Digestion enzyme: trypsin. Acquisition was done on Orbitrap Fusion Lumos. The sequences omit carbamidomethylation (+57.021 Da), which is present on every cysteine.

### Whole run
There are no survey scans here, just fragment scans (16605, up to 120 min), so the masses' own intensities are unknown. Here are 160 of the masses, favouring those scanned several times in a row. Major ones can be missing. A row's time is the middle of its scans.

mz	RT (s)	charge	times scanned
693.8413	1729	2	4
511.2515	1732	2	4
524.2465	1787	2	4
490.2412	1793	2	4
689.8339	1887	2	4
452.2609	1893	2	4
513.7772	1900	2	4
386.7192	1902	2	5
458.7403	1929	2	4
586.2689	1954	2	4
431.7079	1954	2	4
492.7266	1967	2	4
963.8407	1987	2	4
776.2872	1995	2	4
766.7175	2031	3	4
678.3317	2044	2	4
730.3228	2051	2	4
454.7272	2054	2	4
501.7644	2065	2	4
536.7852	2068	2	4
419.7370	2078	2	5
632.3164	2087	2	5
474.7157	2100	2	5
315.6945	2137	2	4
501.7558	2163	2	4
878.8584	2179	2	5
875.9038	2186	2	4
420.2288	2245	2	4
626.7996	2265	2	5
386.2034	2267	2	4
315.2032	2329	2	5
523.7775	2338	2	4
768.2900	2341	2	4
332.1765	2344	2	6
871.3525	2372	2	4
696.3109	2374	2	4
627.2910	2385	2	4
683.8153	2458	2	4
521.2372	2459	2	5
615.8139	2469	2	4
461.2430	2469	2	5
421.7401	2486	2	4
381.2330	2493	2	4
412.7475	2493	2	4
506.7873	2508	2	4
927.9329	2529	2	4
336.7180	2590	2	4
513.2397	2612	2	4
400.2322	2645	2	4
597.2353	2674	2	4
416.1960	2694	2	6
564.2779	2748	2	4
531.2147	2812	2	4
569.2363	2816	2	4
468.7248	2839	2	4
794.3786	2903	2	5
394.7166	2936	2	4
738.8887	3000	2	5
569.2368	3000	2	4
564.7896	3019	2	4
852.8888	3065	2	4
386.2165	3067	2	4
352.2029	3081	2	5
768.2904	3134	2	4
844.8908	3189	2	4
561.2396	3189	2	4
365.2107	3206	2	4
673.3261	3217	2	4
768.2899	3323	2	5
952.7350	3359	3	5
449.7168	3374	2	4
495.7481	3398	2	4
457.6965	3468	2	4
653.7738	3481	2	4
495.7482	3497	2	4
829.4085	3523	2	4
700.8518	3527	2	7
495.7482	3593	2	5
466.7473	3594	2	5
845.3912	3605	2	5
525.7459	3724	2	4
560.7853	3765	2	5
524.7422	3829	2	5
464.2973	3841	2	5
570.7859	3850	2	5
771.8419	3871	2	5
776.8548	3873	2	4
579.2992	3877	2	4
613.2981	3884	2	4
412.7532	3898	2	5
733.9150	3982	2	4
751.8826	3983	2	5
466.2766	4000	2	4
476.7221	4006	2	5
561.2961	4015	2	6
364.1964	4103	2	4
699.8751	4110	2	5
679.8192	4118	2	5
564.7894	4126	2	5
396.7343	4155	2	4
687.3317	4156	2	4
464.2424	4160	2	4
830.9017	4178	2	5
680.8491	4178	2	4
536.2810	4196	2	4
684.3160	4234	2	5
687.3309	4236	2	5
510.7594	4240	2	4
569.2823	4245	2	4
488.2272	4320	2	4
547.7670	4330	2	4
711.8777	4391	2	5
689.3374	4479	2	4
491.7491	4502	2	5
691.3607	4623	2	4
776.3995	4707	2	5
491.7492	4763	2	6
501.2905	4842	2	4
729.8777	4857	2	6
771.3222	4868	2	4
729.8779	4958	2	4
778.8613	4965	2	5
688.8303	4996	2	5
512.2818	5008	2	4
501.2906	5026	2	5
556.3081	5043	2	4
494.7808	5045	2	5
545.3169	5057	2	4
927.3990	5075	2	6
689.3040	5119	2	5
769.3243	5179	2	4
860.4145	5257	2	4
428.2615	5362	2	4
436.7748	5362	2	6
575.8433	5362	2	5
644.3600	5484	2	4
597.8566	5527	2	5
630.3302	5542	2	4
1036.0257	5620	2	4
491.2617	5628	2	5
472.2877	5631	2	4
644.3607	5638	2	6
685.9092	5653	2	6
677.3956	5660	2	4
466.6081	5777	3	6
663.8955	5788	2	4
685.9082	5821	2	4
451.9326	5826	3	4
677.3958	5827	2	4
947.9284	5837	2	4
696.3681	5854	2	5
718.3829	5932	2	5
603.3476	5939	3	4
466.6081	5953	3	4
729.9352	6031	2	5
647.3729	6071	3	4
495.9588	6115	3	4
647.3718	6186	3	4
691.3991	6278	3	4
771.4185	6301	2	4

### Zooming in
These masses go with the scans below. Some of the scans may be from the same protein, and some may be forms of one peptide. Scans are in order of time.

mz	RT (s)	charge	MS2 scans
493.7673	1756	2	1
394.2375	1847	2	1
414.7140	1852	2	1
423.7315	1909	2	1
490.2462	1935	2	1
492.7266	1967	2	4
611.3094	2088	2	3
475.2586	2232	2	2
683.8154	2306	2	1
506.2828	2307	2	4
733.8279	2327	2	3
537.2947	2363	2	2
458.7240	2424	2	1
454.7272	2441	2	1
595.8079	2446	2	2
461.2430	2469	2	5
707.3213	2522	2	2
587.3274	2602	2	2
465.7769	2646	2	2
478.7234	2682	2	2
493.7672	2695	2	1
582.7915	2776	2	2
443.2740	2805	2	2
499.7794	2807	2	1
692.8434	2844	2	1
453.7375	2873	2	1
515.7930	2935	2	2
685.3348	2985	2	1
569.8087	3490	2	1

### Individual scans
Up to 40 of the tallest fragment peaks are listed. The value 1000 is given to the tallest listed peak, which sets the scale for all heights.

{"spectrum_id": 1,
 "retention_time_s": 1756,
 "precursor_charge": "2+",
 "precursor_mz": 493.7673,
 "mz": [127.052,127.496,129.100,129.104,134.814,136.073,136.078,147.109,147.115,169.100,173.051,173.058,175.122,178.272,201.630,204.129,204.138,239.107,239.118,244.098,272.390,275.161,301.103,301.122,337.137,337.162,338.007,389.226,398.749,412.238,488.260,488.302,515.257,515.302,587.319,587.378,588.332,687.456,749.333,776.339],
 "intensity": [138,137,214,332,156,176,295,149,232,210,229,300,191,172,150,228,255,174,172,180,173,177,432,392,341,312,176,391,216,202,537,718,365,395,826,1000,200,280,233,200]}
Interpreted peaks: y1+ at 147.115, y2+ at 204.138, y3+ at 275.161, y4+ at 389.226, y5+ at 488.302, y6+ at 587.378, b2+ at 173.058, b3+ at 301.122, y1-H2O+ at 129.104
Peptide matches:
1) GDQVVVNAGK, 99%

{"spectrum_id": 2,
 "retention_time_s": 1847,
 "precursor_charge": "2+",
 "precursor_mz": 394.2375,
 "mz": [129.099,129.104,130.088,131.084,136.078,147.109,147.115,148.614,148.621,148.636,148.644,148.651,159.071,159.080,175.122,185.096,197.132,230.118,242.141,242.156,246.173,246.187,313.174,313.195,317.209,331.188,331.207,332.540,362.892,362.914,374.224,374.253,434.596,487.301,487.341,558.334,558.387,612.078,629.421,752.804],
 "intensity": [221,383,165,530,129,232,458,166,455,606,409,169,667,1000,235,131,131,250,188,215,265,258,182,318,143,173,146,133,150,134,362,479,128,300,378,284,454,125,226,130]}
Interpreted peaks: y1+ at 147.115, y2+ at 246.187, y3+ at 317.209, y4+ at 374.253, y5+ at 487.341, y6+ at 558.387, y7+ at 629.421, b2+ at 159.080, b3+ at 230.118, y1-H2O+ at 129.104, y1-NH3+ at 130.088, a2+ at 131.084, internal-ALG at 242.156, internal-GAAL at 313.195
Peptide matches:
1) TGAALGAVK, 99%

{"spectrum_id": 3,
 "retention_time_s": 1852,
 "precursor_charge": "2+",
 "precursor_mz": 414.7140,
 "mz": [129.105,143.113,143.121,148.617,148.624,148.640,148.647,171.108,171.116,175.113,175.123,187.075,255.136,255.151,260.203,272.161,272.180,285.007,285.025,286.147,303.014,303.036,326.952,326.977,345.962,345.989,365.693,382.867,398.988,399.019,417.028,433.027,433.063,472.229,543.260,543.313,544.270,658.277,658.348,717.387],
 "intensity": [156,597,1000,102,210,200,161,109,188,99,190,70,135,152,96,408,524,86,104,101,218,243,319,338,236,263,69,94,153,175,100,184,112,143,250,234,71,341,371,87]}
Interpreted peaks: y1+ at 175.123, y2+ at 272.180, b2+ at 171.116, b3+ at 286.147, y2-NH3+ at 255.151, a2+ at 143.121
Peptide matches:
1) GLDAAEPR, 99%

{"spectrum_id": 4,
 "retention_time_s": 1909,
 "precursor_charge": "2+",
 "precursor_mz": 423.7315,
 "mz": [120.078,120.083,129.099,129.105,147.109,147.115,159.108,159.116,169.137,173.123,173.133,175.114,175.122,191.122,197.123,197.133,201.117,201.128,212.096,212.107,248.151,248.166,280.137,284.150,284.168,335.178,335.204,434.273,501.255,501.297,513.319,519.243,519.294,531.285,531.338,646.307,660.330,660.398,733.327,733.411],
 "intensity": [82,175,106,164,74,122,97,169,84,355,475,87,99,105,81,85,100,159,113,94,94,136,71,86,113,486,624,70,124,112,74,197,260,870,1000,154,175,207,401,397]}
Interpreted peaks: y1+ at 147.115, y2+ at 248.166, y3+ at 335.204, y4+ at 434.273, y5+ at 531.338, y7+ at 733.411, b2+ at 201.128, y1-H2O+ at 129.105, y5-H2O+ at 513.319, a2+ at 173.133
Peptide matches:
1) LSDPVSTK, 99%

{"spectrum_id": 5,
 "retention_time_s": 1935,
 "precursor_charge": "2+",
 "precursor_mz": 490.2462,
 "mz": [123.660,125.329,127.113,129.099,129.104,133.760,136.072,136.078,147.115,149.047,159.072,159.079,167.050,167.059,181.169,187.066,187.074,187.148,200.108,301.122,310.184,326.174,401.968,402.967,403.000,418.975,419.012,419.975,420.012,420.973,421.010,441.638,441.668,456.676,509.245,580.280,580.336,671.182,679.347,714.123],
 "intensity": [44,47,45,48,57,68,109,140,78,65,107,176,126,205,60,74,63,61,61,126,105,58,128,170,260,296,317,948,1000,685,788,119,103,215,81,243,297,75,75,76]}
Interpreted peaks: y1+ at 147.115, y2+ at 310.184, b2+ at 187.074, b3+ at 301.122, y1-H2O+ at 129.104, a2+ at 159.079, imm(Y) at 136.078
Peptide matches:
1) DANVAAQYK, 90%

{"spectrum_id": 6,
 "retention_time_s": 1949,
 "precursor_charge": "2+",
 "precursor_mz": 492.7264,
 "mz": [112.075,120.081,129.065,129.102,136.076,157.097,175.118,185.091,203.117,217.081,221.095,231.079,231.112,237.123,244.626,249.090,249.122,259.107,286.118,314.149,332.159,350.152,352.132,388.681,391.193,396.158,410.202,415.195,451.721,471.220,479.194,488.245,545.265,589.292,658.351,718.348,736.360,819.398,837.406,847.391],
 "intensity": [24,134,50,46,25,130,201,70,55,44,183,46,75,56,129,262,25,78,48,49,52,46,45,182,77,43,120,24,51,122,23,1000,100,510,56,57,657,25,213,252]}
Interpreted peaks: y1+ at 175.118, y3+ at 391.193, y4+ at 488.245, y4++ at 244.626, y5+ at 589.292, y6+ at 736.360, y7+ at 837.406, b2+ at 249.090, b3+ at 396.158, y4-NH3+ at 471.220, y6-H2O+ at 718.348, y7-H2O+ at 819.398, y7-H2O++ at 410.202, b2-CH4SO+ at 185.091, b2-H2O+ at 231.079, b3-CH4SO+ at 332.159, b4-H2O+ at 479.194, a2+ at 221.095, internal-SE at 217.081, internal-TF-H2O at 231.112, internal-TF at 249.122, imm(F) at 120.081
Peptide matches:
1) M(ox)TFTPSER, 99%

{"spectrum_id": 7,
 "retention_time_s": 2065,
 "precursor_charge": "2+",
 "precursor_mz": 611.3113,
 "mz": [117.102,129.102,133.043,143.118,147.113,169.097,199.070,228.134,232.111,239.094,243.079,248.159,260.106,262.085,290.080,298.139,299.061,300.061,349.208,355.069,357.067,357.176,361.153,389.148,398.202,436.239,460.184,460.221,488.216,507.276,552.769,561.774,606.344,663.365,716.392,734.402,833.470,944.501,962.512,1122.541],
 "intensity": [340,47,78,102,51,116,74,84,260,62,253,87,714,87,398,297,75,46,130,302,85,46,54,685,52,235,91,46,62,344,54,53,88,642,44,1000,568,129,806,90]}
Interpreted peaks: y1+ at 147.113, y2+ at 248.159, y3+ at 349.208, y4+ at 436.239, y5+ at 507.276, y6+ at 606.344, y7+ at 663.365, y8+ at 734.402, y9+ at 833.470, y10+ at 962.512, y11+ at 1122.541, y11++ at 561.774, b2+ at 260.106, b3+ at 389.148, b4+ at 488.216, y1-H2O+ at 129.102, y8-H2O+ at 716.392, y10-H2O+ at 944.501, y11-H2O++ at 552.769, a2+ at 232.111, a3+ at 361.153, a4+ at 460.221, internal-VAG at 228.134, internal-CE-CO at 262.085, internal-CE at 290.080, internal-EVAG at 357.176, internal-CEVA at 460.184, imm(C(cam)) at 133.043
Peptide matches:
1) VCEVAGVASTTK, 99%

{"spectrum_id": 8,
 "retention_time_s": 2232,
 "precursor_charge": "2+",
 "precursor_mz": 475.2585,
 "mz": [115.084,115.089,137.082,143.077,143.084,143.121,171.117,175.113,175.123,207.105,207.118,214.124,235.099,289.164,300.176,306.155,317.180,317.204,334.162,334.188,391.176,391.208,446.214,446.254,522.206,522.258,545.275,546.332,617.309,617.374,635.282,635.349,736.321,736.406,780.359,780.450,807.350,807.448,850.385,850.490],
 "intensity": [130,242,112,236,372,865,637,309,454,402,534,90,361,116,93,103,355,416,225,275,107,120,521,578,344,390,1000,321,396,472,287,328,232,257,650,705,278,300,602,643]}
Interpreted peaks: y1+ at 175.123, y3+ at 317.204, b2+ at 171.117, b3+ at 334.188, y3-NH3+ at 300.176, a2+ at 143.121
Peptide matches:
1) VAYAVEAAR, 99%

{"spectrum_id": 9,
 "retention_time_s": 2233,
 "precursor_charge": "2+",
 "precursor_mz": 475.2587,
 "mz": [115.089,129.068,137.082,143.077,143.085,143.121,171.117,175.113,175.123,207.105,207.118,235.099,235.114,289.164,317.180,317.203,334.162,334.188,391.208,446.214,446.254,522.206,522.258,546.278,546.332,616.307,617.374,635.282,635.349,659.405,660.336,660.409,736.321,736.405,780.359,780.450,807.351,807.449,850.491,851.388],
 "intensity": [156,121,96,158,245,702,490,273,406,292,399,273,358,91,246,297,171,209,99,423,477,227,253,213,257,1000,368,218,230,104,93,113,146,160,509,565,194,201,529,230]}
The same precursor as scan 8 and at about the same time. Shared peaks include that scan's b2+, b3+, y1+ and y3+.
Interpreted peaks: y1+ at 175.123, y3+ at 317.203, b2+ at 171.117, b3+ at 334.188, a2+ at 143.121
Peptide matches:
1) VAYAVEAAR, 98%

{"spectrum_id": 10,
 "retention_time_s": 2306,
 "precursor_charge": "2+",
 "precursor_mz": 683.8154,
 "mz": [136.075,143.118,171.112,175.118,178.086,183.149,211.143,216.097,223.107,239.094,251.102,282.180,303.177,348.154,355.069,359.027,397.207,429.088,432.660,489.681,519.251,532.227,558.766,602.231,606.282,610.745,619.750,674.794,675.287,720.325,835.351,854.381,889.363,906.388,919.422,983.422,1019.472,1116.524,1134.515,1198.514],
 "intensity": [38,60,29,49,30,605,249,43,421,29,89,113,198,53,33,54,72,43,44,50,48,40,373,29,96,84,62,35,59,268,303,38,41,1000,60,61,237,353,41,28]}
Interpreted peaks: y1+ at 175.118, y3+ at 303.177, y5+ at 519.251, y6+ at 606.282, y7+ at 720.325, y8+ at 835.351, y9+ at 906.388, y10+ at 1019.472, y11+ at 1116.524, y11++ at 558.766, b2+ at 251.102, b3+ at 348.154, y9-NH3+ at 889.363, a2+ at 223.107, internal-PI-CO at 183.149, internal-PI at 211.143, internal-PIA at 282.180, internal-PIAD at 397.207, imm(Y) at 136.075
Peptide matches:
1) SYPIADNSTDAGR, 99%

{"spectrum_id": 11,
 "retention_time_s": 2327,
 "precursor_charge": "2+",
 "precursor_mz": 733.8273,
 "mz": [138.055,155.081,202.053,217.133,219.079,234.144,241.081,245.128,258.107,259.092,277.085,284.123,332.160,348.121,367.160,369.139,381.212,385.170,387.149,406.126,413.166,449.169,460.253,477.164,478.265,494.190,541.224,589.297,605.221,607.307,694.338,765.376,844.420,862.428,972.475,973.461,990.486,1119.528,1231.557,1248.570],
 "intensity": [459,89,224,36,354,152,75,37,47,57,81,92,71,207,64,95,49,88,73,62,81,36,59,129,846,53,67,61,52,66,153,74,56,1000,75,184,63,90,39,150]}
Interpreted peaks: y2+ at 234.144, y3+ at 381.212, y4+ at 478.265, y5+ at 607.307, y6+ at 694.338, y7+ at 765.376, y8+ at 862.428, y9+ at 990.486, y10+ at 1119.528, y11+ at 1248.570, b2+ at 219.079, b3+ at 348.121, b4+ at 477.164, b5+ at 605.221, y4-H2O+ at 460.253, y5-H2O+ at 589.297, y8-H2O+ at 844.420, y9-H2O+ at 972.475, y9-NH3+ at 973.461, b2-CH4SO+ at 155.081, b3-CH4SO+ at 284.123, b4-CH4SO+ at 413.166, b5-CH4SO+ at 541.224, a4+ at 449.169, internal-PF-CO at 217.133, internal-EE-H2O at 241.081, internal-PF at 245.128, internal-EQ at 258.107, internal-EE at 259.092, internal-M(ox)E at 277.085, internal-PFS at 332.160, internal-EEQ-H2O at 369.139, internal-PASE at 385.170, internal-EEQ at 387.149, internal-M(ox)EE at 406.126
Peptide matches:
1) AM(ox)EEQPASEPFSK, 99%

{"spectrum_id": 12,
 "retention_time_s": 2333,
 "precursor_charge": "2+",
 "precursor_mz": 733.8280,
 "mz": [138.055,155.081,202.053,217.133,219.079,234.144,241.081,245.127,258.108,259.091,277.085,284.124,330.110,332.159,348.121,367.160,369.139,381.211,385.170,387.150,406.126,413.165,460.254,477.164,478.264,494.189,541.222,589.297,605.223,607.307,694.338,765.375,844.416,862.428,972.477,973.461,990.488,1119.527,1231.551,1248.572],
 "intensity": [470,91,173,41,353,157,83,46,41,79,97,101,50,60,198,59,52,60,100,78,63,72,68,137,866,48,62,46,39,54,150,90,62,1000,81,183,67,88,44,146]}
The same precursor as scan 11 and at about the same time. Shared peaks include scan 11's y4+, y5+, y6+, y7+, y8+, y9+, y10+ and y11+.
Interpreted peaks: y2+ at 234.144, y3+ at 381.211, y4+ at 478.264, y5+ at 607.307, y6+ at 694.338, y7+ at 765.375, y8+ at 862.428, y9+ at 990.488, y10+ at 1119.527, y11+ at 1248.572, b2+ at 219.079, b3+ at 348.121, b4+ at 477.164, b5+ at 605.223, y4-H2O+ at 460.254, y5-H2O+ at 589.297, y8-H2O+ at 844.416, y9-H2O+ at 972.477, y9-NH3+ at 973.461, y11-NH3+ at 1231.551, b2-CH4SO+ at 155.081, b3-CH4SO+ at 284.124, b3-H2O+ at 330.110, b4-CH4SO+ at 413.165, b5-CH4SO+ at 541.222, internal-PF-CO at 217.133, internal-EE-H2O at 241.081, internal-PF at 245.127, internal-EQ at 258.108, internal-EE at 259.091, internal-M(ox)E at 277.085, internal-PFS at 332.159, internal-EEQ-H2O at 369.139, internal-PASE at 385.170, internal-EEQ at 387.150, internal-M(ox)EE at 406.126
Peptide matches:
1) AM(ox)EEQPASEPFSK, 99%

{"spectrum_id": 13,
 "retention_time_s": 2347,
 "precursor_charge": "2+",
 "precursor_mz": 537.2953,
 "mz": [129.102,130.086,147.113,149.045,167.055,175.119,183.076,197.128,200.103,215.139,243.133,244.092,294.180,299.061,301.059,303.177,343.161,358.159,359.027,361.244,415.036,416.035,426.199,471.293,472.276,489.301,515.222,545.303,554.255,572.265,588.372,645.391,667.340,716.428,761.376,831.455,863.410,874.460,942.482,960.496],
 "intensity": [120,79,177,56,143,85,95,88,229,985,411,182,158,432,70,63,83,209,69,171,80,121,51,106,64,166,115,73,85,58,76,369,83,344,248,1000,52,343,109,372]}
Interpreted peaks: y1+ at 147.113, y3+ at 361.244, y4+ at 489.301, y5+ at 588.372, y6+ at 645.391, y7+ at 716.428, y8+ at 831.455, y9+ at 960.496, b2+ at 243.133, b3+ at 358.159, y1-H2O+ at 129.102, y1-NH3+ at 130.086, y4-H2O+ at 471.293, y4-NH3+ at 472.276, y9-H2O+ at 942.482, a2+ at 215.139, internal-DAG at 244.092, internal-DAGV at 343.161
Peptide matches:
1) LEDAGVQTIK, 99%

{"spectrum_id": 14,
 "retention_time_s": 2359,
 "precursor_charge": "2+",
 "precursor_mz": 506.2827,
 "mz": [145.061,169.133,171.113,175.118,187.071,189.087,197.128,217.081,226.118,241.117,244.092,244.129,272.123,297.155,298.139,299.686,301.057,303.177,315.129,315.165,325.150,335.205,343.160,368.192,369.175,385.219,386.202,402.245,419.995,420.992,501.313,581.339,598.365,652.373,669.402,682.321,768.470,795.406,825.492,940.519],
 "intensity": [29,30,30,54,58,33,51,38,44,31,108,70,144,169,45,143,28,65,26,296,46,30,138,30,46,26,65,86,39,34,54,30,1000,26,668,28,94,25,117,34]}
Interpreted peaks: y1+ at 175.118, y3+ at 303.177, y4+ at 402.245, y5+ at 501.313, y6+ at 598.365, y6++ at 299.686, y7+ at 669.402, y7++ at 335.205, y8+ at 768.470, y9+ at 825.492, y10+ at 940.519, b2+ at 187.071, b3+ at 244.092, b4+ at 343.160, y4-NH3+ at 385.219, y6-NH3+ at 581.339, y7-NH3+ at 652.373, b4-H2O+ at 325.150, a4+ at 315.165, internal-PV-CO at 169.133, internal-VA at 171.113, internal-PV at 197.128, internal-DGV at 272.123
Peptide matches:
1) ADGVAPVVGAR, 99%

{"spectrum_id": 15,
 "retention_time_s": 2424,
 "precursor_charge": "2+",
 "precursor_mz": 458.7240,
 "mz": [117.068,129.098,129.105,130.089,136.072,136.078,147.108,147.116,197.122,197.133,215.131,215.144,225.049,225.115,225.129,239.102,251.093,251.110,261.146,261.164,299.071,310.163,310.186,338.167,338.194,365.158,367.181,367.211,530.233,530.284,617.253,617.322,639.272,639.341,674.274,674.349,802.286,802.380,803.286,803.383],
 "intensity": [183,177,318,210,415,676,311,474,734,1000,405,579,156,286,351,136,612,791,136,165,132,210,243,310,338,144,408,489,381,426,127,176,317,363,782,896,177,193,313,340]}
Interpreted peaks: y1+ at 147.116, y2+ at 310.186, y3+ at 367.211, y1-H2O+ at 129.105, y1-NH3+ at 130.089, b2-H2O+ at 225.129, a2+ at 215.144, imm(Y) at 136.078
Peptide matches:
1) ELGSYGYK, 90%

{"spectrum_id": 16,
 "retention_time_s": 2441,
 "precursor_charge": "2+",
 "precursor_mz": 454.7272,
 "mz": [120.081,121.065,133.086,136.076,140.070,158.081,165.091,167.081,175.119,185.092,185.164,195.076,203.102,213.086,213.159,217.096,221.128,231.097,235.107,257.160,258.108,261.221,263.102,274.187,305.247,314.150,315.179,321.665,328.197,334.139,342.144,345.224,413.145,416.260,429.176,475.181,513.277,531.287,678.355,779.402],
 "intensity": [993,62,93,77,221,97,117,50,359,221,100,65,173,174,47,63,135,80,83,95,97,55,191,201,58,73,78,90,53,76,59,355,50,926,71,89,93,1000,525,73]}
Interpreted peaks: y1+ at 175.119, y2+ at 274.187, y3+ at 345.224, y4+ at 416.260, y5+ at 531.287, y6+ at 678.355, y7+ at 779.402, b2+ at 231.097, y2-NH3+ at 257.160, y3-NH3+ at 328.197, y5-H2O+ at 513.277, b2-H2O+ at 213.086, b4-H2O+ at 475.181, a2+ at 203.102, internal-FD-CO at 235.107, internal-DAA at 258.108, internal-FD at 263.102, internal-FDA at 334.139, imm(F) at 120.081
Peptide matches:
1) ETFDAAVR, 99%

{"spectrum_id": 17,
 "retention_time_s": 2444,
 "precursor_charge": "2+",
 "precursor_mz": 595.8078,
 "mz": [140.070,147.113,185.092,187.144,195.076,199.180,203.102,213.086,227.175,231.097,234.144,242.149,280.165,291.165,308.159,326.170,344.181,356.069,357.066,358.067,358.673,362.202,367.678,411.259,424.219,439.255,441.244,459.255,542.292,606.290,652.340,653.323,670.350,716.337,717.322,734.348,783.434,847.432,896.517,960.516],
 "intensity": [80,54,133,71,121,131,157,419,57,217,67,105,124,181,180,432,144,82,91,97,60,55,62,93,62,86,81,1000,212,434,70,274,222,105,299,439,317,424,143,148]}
Interpreted peaks: y1+ at 147.113, y2+ at 234.144, y3+ at 291.165, y4+ at 362.202, y5+ at 459.255, y6+ at 606.290, y7+ at 734.348, y7++ at 367.678, y8+ at 847.432, y8++ at 424.219, y9+ at 960.516, b2+ at 231.097, b3+ at 344.181, y5-H2O+ at 441.244, y6-CH4SO+ at 542.292, y7-CH4SO+ at 670.350, y7-H2O+ at 716.337, y7-NH3+ at 717.322, y7-H2O++ at 358.673, y8-CH4SO+ at 783.434, y9-CH4SO+ at 896.517, b2-H2O+ at 213.086, b3-H2O+ at 326.170, b4-H2O+ at 439.255, a2+ at 203.102, internal-LL-CO at 199.180, internal-LL at 227.175, internal-LQ at 242.149
Peptide matches:
1) ETLLQM(ox)PAGSK, 99%

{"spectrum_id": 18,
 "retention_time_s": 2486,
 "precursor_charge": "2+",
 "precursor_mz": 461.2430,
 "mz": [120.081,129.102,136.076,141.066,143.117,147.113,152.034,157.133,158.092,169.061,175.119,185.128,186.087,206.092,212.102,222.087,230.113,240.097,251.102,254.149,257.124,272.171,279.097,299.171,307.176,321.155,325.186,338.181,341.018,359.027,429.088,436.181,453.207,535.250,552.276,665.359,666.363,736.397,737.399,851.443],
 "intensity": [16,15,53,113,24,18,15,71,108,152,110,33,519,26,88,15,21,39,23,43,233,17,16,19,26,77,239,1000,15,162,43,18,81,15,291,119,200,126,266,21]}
Interpreted peaks: y1+ at 175.119, y2+ at 338.181, y3+ at 453.207, y4+ at 552.276, y5+ at 665.359, y6+ at 736.397, b2+ at 186.087, b3+ at 257.124, y2-NH3+ at 321.155, y3-NH3+ at 436.181, y4-NH3+ at 535.250, b2-NH3+ at 169.061, b3-NH3+ at 240.097, a2+ at 158.092, internal-AI-CO at 157.133, internal-AI at 185.128, internal-DY-CO at 251.102, internal-DY at 279.097, internal-NAI at 299.171, imm(Y) at 136.076
Peptide matches:
1) ANAIVDYR, 99%

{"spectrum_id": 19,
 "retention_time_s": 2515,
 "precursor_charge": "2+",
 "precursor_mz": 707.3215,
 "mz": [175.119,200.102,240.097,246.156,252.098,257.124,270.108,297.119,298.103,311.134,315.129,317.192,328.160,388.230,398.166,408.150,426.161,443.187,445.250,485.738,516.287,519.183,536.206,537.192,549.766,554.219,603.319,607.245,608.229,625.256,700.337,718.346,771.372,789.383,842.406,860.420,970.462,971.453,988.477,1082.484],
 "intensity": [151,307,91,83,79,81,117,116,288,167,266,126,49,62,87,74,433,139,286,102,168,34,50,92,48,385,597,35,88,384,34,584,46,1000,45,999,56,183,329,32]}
Interpreted peaks: y1+ at 175.119, y2+ at 246.156, y3+ at 317.192, y4+ at 388.230, y5+ at 445.250, y6+ at 516.287, y7+ at 603.319, y8+ at 718.346, y9+ at 789.383, y10+ at 860.420, y11+ at 988.477, b3+ at 298.103, b4+ at 426.161, b5+ at 554.219, b6+ at 625.256, y8-H2O+ at 700.337, y9-H2O+ at 771.372, y10-H2O+ at 842.406, y11-H2O+ at 970.462, y11-NH3+ at 971.453, y11-H2O++ at 485.738, y12-H2O++ at 549.766, b4-H2O+ at 408.150, b5-H2O+ at 536.206, b5-NH3+ at 537.192, b6-H2O+ at 607.245, b6-NH3+ at 608.229, a3+ at 270.108, a4+ at 398.166, internal-AQ at 200.102, internal-QQ at 257.124, internal-DAQ at 315.129, internal-AQQ at 328.160, internal-DAQQ at 443.187
Peptide matches:
1) (pyro)-QDAQQAADSAGAAAR, 99%

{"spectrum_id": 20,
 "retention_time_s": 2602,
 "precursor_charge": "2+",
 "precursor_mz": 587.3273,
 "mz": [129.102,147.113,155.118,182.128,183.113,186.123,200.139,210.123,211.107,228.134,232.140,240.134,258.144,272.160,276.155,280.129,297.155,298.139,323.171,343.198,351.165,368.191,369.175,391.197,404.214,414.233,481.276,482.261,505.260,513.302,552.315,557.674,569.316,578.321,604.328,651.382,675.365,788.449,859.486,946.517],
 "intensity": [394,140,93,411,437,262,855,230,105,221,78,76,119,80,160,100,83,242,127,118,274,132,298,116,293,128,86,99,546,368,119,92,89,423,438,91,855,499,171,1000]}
Interpreted peaks: y1+ at 147.113, y2+ at 276.155, y4+ at 404.214, y5+ at 505.260, y6+ at 604.328, y7+ at 675.365, y8+ at 788.449, y9+ at 859.486, y10+ at 946.517, b2+ at 228.134, y1-H2O+ at 129.102, y2-H2O+ at 258.144, b2-H2O+ at 210.123, b2-NH3+ at 211.107, b3-H2O+ at 297.155, b3-NH3+ at 298.139, b4-H2O+ at 368.191, b4-NH3+ at 369.175, b5-H2O+ at 481.276, b5-NH3+ at 482.261, b6-H2O+ at 552.315, b7-H2O+ at 651.382, a2+ at 200.139, parent-H2O++ at 578.321, internal-SAL at 272.160, internal-SALA at 343.198
Peptide matches:
1) QVSALAVTGAEK, 99%

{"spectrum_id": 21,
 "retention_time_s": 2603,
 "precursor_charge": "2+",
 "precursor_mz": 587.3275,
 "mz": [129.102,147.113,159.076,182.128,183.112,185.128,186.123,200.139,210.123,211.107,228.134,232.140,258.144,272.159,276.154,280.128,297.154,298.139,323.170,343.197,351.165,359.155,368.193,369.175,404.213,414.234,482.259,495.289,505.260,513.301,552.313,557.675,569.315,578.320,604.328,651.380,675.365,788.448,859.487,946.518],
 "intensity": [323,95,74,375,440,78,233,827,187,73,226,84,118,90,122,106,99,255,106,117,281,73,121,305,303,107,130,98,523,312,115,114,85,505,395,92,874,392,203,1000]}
The same precursor as scan 20 and at about the same time. Recurring here: that scan's y2+, y4+, y5+, y6+, y7+, y8+, y9+ and y10+.
Interpreted peaks: y1+ at 147.113, y2+ at 276.154, y4+ at 404.213, y5+ at 505.260, y6+ at 604.328, y7+ at 675.365, y8+ at 788.448, y9+ at 859.487, y10+ at 946.518, b2+ at 228.134, y1-H2O+ at 129.102, y2-H2O+ at 258.144, b2-H2O+ at 210.123, b2-NH3+ at 211.107, b3-H2O+ at 297.154, b3-NH3+ at 298.139, b4-H2O+ at 368.193, b4-NH3+ at 369.175, b5-NH3+ at 482.259, b6-H2O+ at 552.313, b7-H2O+ at 651.380, a2+ at 200.139, parent-H2O++ at 578.320, internal-SA at 159.076, internal-AL at 185.128, internal-SAL at 272.159, internal-SALA at 343.197, internal-TGAE at 359.155
Peptide matches:
1) QVSALAVTGAEK, 99%

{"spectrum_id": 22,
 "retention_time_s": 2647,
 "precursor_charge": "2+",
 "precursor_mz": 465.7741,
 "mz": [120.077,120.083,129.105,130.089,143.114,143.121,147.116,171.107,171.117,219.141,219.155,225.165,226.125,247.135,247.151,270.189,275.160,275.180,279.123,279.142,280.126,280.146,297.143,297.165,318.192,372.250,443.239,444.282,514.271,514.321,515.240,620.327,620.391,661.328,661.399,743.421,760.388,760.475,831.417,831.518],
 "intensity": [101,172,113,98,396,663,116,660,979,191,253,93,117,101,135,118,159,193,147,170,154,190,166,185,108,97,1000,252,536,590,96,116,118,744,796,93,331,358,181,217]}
Interpreted peaks: y1+ at 147.116, y3+ at 275.180, b2+ at 171.117, b3+ at 270.189, y1-H2O+ at 129.105, y1-NH3+ at 130.089, y8-NH3+ at 743.421, a2+ at 143.121, imm(F) at 120.083
Peptide matches:
1) VAVFAPAGAK, 90%

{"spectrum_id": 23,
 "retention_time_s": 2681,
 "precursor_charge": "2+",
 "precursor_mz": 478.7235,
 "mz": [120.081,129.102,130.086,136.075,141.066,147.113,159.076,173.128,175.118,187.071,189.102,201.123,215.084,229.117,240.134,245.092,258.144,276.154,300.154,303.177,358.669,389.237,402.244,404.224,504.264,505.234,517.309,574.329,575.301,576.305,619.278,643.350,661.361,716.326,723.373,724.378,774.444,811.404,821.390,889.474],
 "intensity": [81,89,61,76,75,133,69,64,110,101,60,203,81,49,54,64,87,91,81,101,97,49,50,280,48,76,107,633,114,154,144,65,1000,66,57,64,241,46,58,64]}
Interpreted peaks: y1+ at 147.113, y2+ at 276.154, y3+ at 389.237, y4+ at 504.264, y5+ at 575.301, y1-H2O+ at 129.102, y1-NH3+ at 130.086, y2-H2O+ at 258.144, imm(F) at 120.081
Peptide matches:
1) M(ox)SFADIEK, 90%

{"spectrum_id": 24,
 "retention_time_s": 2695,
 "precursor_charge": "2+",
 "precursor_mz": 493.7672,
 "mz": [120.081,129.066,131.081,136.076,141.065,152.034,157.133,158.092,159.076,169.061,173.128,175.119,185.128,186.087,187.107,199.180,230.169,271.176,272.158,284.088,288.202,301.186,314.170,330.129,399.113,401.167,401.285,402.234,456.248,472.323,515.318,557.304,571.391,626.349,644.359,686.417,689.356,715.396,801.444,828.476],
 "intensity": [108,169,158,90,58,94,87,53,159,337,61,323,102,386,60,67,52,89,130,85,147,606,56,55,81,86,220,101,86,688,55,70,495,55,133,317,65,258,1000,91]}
Interpreted peaks: y1+ at 175.119, y2+ at 288.202, y3+ at 401.285, y4+ at 472.323, y5+ at 571.391, y6+ at 686.417, y7+ at 801.444, b2+ at 186.087, y2-NH3+ at 271.176, y8-H2O++ at 456.248, b2-NH3+ at 169.061, b3-NH3+ at 284.088, b4-NH3+ at 399.113, a2+ at 158.092, internal-AI-CO at 157.133, internal-AI at 185.128, internal-DDV at 330.129, internal-DDVA at 401.167
Peptide matches:
1) GQDDVAIIR, 99%

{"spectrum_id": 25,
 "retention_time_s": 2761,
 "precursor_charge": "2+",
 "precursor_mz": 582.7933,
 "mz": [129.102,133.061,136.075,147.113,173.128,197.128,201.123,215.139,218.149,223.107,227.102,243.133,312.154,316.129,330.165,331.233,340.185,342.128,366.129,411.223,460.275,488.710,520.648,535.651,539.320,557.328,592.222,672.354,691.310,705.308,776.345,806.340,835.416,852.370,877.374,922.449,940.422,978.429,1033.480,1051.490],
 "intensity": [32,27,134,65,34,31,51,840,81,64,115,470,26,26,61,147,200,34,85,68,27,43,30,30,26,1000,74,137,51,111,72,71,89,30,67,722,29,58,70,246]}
Interpreted peaks: y1+ at 147.113, y2+ at 218.149, y3+ at 331.233, y4+ at 460.275, y5+ at 557.328, y6+ at 672.354, y7+ at 835.416, y8+ at 922.449, y9+ at 1051.490, b2+ at 243.133, b3+ at 330.165, b6+ at 705.308, y1-H2O+ at 129.102, y2-NH3+ at 201.123, y5-H2O+ at 539.320, y9-H2O+ at 1033.480, b3-H2O+ at 312.154, a2+ at 215.139, internal-PE at 227.102, internal-PEL at 340.185, internal-DPE at 342.128, internal-SYD at 366.129, internal-PELA at 411.223, imm(Y) at 136.075
Peptide matches:
1) IESYDPELAK, 99%

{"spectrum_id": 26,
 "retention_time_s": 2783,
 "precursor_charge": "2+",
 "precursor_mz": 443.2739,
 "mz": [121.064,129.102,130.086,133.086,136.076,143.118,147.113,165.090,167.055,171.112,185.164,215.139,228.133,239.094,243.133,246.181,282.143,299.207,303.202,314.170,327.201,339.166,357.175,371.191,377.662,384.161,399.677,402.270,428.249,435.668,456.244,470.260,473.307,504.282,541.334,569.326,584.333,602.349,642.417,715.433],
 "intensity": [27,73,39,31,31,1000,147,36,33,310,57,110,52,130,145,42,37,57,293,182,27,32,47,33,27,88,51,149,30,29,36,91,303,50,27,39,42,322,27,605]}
Interpreted peaks: y1+ at 147.113, y2+ at 246.181, y3+ at 303.202, y4+ at 402.270, y5+ at 473.307, y6+ at 602.349, y7+ at 715.433, b2+ at 171.112, y1-H2O+ at 129.102, y1-NH3+ at 130.086, y6-H2O+ at 584.333, a2+ at 143.118, internal-LE-CO at 215.139, internal-AVG at 228.133, internal-LE at 243.133, internal-LEA at 314.170, internal-AVGV at 327.201, internal-EAVG at 357.175
Peptide matches:
1) AVLEAVGVK, 99%

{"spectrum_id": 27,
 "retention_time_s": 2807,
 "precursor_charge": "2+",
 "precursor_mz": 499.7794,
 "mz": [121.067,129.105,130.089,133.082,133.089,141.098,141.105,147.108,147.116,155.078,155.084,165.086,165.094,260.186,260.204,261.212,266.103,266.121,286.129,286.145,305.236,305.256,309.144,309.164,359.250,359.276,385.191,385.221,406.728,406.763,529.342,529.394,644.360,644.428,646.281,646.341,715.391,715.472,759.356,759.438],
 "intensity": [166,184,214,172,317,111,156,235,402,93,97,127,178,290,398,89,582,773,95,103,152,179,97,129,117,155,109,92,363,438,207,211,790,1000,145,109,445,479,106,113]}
Interpreted peaks: y1+ at 147.116, y2+ at 260.204, y3+ at 359.276, y8++ at 406.763, y1-H2O+ at 129.105, y1-NH3+ at 130.089, b3-H2O+ at 266.121, y2+ 13C at 261.212
Peptide matches:
1) EGPADGIVLK, 90%

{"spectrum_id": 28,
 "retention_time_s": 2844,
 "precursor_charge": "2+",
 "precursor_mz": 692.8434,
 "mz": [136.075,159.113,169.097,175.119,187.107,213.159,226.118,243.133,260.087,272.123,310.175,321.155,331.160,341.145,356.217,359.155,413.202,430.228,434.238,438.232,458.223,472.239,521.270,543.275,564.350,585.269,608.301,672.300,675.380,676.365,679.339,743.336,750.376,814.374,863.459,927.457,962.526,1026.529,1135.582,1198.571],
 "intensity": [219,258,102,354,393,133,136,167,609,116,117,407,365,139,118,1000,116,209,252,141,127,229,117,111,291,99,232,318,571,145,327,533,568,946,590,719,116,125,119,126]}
Interpreted peaks: y2+ at 310.175, y3+ at 438.232, y4+ at 585.269, y5+ at 672.300, y6+ at 743.336, y7+ at 814.374, y8+ at 927.457, y9+ at 1026.529, y11+ at 1198.571, b2+ at 187.107, b4+ at 359.155, b5+ at 458.223, y4-CH4SO+ at 521.270, y5-CH4SO+ at 608.301, y6-CH4SO+ at 679.339, y7-CH4SO+ at 750.376, y8-CH4SO+ at 863.459, y9-CH4SO+ at 962.526, b2-H2O+ at 169.097, b3-H2O+ at 226.118, b4-H2O+ at 341.145, a2+ at 159.113, a4+ at 331.160, a5+ at 430.228, internal-VL at 213.159, internal-SGD at 260.087, internal-GDV at 272.123, imm(Y) at 136.075
Peptide matches:
1) VSGDVLAASM(ox)QYK, 99%

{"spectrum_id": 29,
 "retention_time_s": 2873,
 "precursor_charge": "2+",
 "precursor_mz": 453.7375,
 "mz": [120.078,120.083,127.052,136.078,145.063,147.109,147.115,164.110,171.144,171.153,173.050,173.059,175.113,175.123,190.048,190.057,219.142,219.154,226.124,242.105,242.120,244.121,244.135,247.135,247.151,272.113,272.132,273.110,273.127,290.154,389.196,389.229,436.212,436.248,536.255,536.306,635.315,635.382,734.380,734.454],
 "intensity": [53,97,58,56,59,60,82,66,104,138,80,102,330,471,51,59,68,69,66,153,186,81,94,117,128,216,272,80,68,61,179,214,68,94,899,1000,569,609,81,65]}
Interpreted peaks: y1+ at 175.123, y2+ at 290.154, y3+ at 389.229, y4+ at 536.306, y5+ at 635.382, y6+ at 734.454, b2+ at 173.059, b3+ at 272.132, y2-NH3+ at 273.127, a2+ at 145.063, a3+ at 244.135, imm(F) at 120.083
Peptide matches:
1) GDVVFVDR, 99%

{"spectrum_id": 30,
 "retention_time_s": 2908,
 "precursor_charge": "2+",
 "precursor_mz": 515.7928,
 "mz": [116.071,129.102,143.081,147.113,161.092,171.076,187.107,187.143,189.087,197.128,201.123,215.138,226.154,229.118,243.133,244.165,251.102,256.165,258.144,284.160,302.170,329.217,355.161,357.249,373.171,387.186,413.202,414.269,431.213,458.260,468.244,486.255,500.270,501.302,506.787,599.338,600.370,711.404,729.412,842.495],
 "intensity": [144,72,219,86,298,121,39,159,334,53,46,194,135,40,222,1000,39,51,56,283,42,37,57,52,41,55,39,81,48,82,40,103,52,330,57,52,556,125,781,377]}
Interpreted peaks: y1+ at 147.113, y2+ at 244.165, y3+ at 357.249, y4+ at 414.269, y5+ at 501.302, y6+ at 600.370, y7+ at 729.412, y8+ at 842.495, b2+ at 189.087, b3+ at 302.170, b4+ at 431.213, y1-H2O+ at 129.102, y2-H2O+ at 226.154, y7-H2O+ at 711.404, b2-H2O+ at 171.076, b3-H2O+ at 284.160, b4-H2O+ at 413.202, a2+ at 161.092, parent-H2O++ at 506.787, internal-VS at 187.107, internal-TI-CO at 187.143, internal-TI-H2O at 197.128, internal-EV-CO at 201.123, internal-TI at 215.138, internal-EV at 229.118, internal-IE at 243.133, internal-SGL at 258.144, internal-EVSG at 373.171
Peptide matches:
1) STIEVSGLPK, 99%

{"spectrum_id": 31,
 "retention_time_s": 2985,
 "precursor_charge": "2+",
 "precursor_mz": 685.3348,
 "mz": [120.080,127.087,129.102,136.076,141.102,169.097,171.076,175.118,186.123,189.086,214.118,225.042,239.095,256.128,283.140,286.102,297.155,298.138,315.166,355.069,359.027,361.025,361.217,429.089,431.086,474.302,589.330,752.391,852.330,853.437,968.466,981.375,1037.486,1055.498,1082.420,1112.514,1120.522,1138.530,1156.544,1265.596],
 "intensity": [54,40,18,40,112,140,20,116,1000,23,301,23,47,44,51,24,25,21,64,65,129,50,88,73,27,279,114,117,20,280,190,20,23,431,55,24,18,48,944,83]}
Interpreted peaks: y1+ at 175.118, y3+ at 361.217, y4+ at 474.302, y5+ at 589.330, y6+ at 752.391, y7+ at 853.437, y8+ at 968.466, y9+ at 1055.498, y10+ at 1156.544, b2+ at 214.118, b3+ at 315.166, y9-H2O+ at 1037.486, y10-H2O+ at 1138.530, b3-H2O+ at 297.155, b3-NH3+ at 298.138, a2+ at 186.123, internal-TS-H2O at 171.076, internal-TS at 189.086, imm(Y) at 136.076
Peptide matches:
1) NVTSDTYDISVR, 99%

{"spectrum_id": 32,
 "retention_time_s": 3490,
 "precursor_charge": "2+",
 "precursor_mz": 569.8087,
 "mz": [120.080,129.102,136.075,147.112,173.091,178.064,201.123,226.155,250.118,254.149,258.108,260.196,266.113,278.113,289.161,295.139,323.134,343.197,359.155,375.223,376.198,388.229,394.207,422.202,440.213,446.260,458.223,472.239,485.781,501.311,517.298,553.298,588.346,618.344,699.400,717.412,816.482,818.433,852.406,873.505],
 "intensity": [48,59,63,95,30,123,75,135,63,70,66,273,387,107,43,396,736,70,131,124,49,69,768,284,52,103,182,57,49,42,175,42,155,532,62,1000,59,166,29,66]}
Interpreted peaks: y1+ at 147.112, y2+ at 260.196, y3+ at 375.223, y4+ at 446.260, y5+ at 517.298, y6+ at 618.344, y7+ at 717.412, y8+ at 816.482, y9+ at 873.505, y10++ at 485.781, b3+ at 266.113, b4+ at 323.134, b5+ at 422.202, y1-H2O+ at 129.102, y7-H2O+ at 699.400, a4+ at 295.139, a5+ at 394.207, internal-TA at 173.091, internal-VT at 201.123, internal-PGV at 254.149, internal-AAD at 258.108, internal-VTAA at 343.197, internal-TAAD at 359.155
Peptide matches:
1) (pyro)-QGPGVVTAADIK, 99%

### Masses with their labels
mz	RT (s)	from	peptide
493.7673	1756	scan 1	GDQVVVNAGK
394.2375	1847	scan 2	TGAALGAVK
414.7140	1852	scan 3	GLDAAEPR
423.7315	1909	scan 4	LSDPVSTK
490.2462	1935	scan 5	DANVAAQYK
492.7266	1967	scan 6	M(ox)TFTPSER
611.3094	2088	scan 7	VCEVAGVASTTK
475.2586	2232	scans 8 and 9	VAYAVEAAR
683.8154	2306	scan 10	SYPIADNSTDAGR
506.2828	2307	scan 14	ADGVAPVVGAR
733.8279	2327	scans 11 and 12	AM(ox)EEQPASEPFSK
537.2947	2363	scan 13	LEDAGVQTIK
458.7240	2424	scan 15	ELGSYGYK
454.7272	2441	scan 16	ETFDAAVR
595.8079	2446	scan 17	ETLLQM(ox)PAGSK
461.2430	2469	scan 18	ANAIVDYR
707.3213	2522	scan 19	(pyro)-QDAQQAADSAGAAAR
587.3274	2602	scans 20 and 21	QVSALAVTGAEK
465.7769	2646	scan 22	VAVFAPAGAK
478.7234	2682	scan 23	M(ox)SFADIEK
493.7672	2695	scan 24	GQDDVAIIR
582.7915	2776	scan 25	IESYDPELAK
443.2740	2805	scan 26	AVLEAVGVK
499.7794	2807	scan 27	EGPADGIVLK
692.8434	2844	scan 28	VSGDVLAASM(ox)QYK
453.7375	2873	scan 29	GDVVFVDR
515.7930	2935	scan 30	STIEVSGLPK
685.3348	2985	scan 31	NVTSDTYDISVR
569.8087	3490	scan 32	(pyro)-QGPGVVTAADIK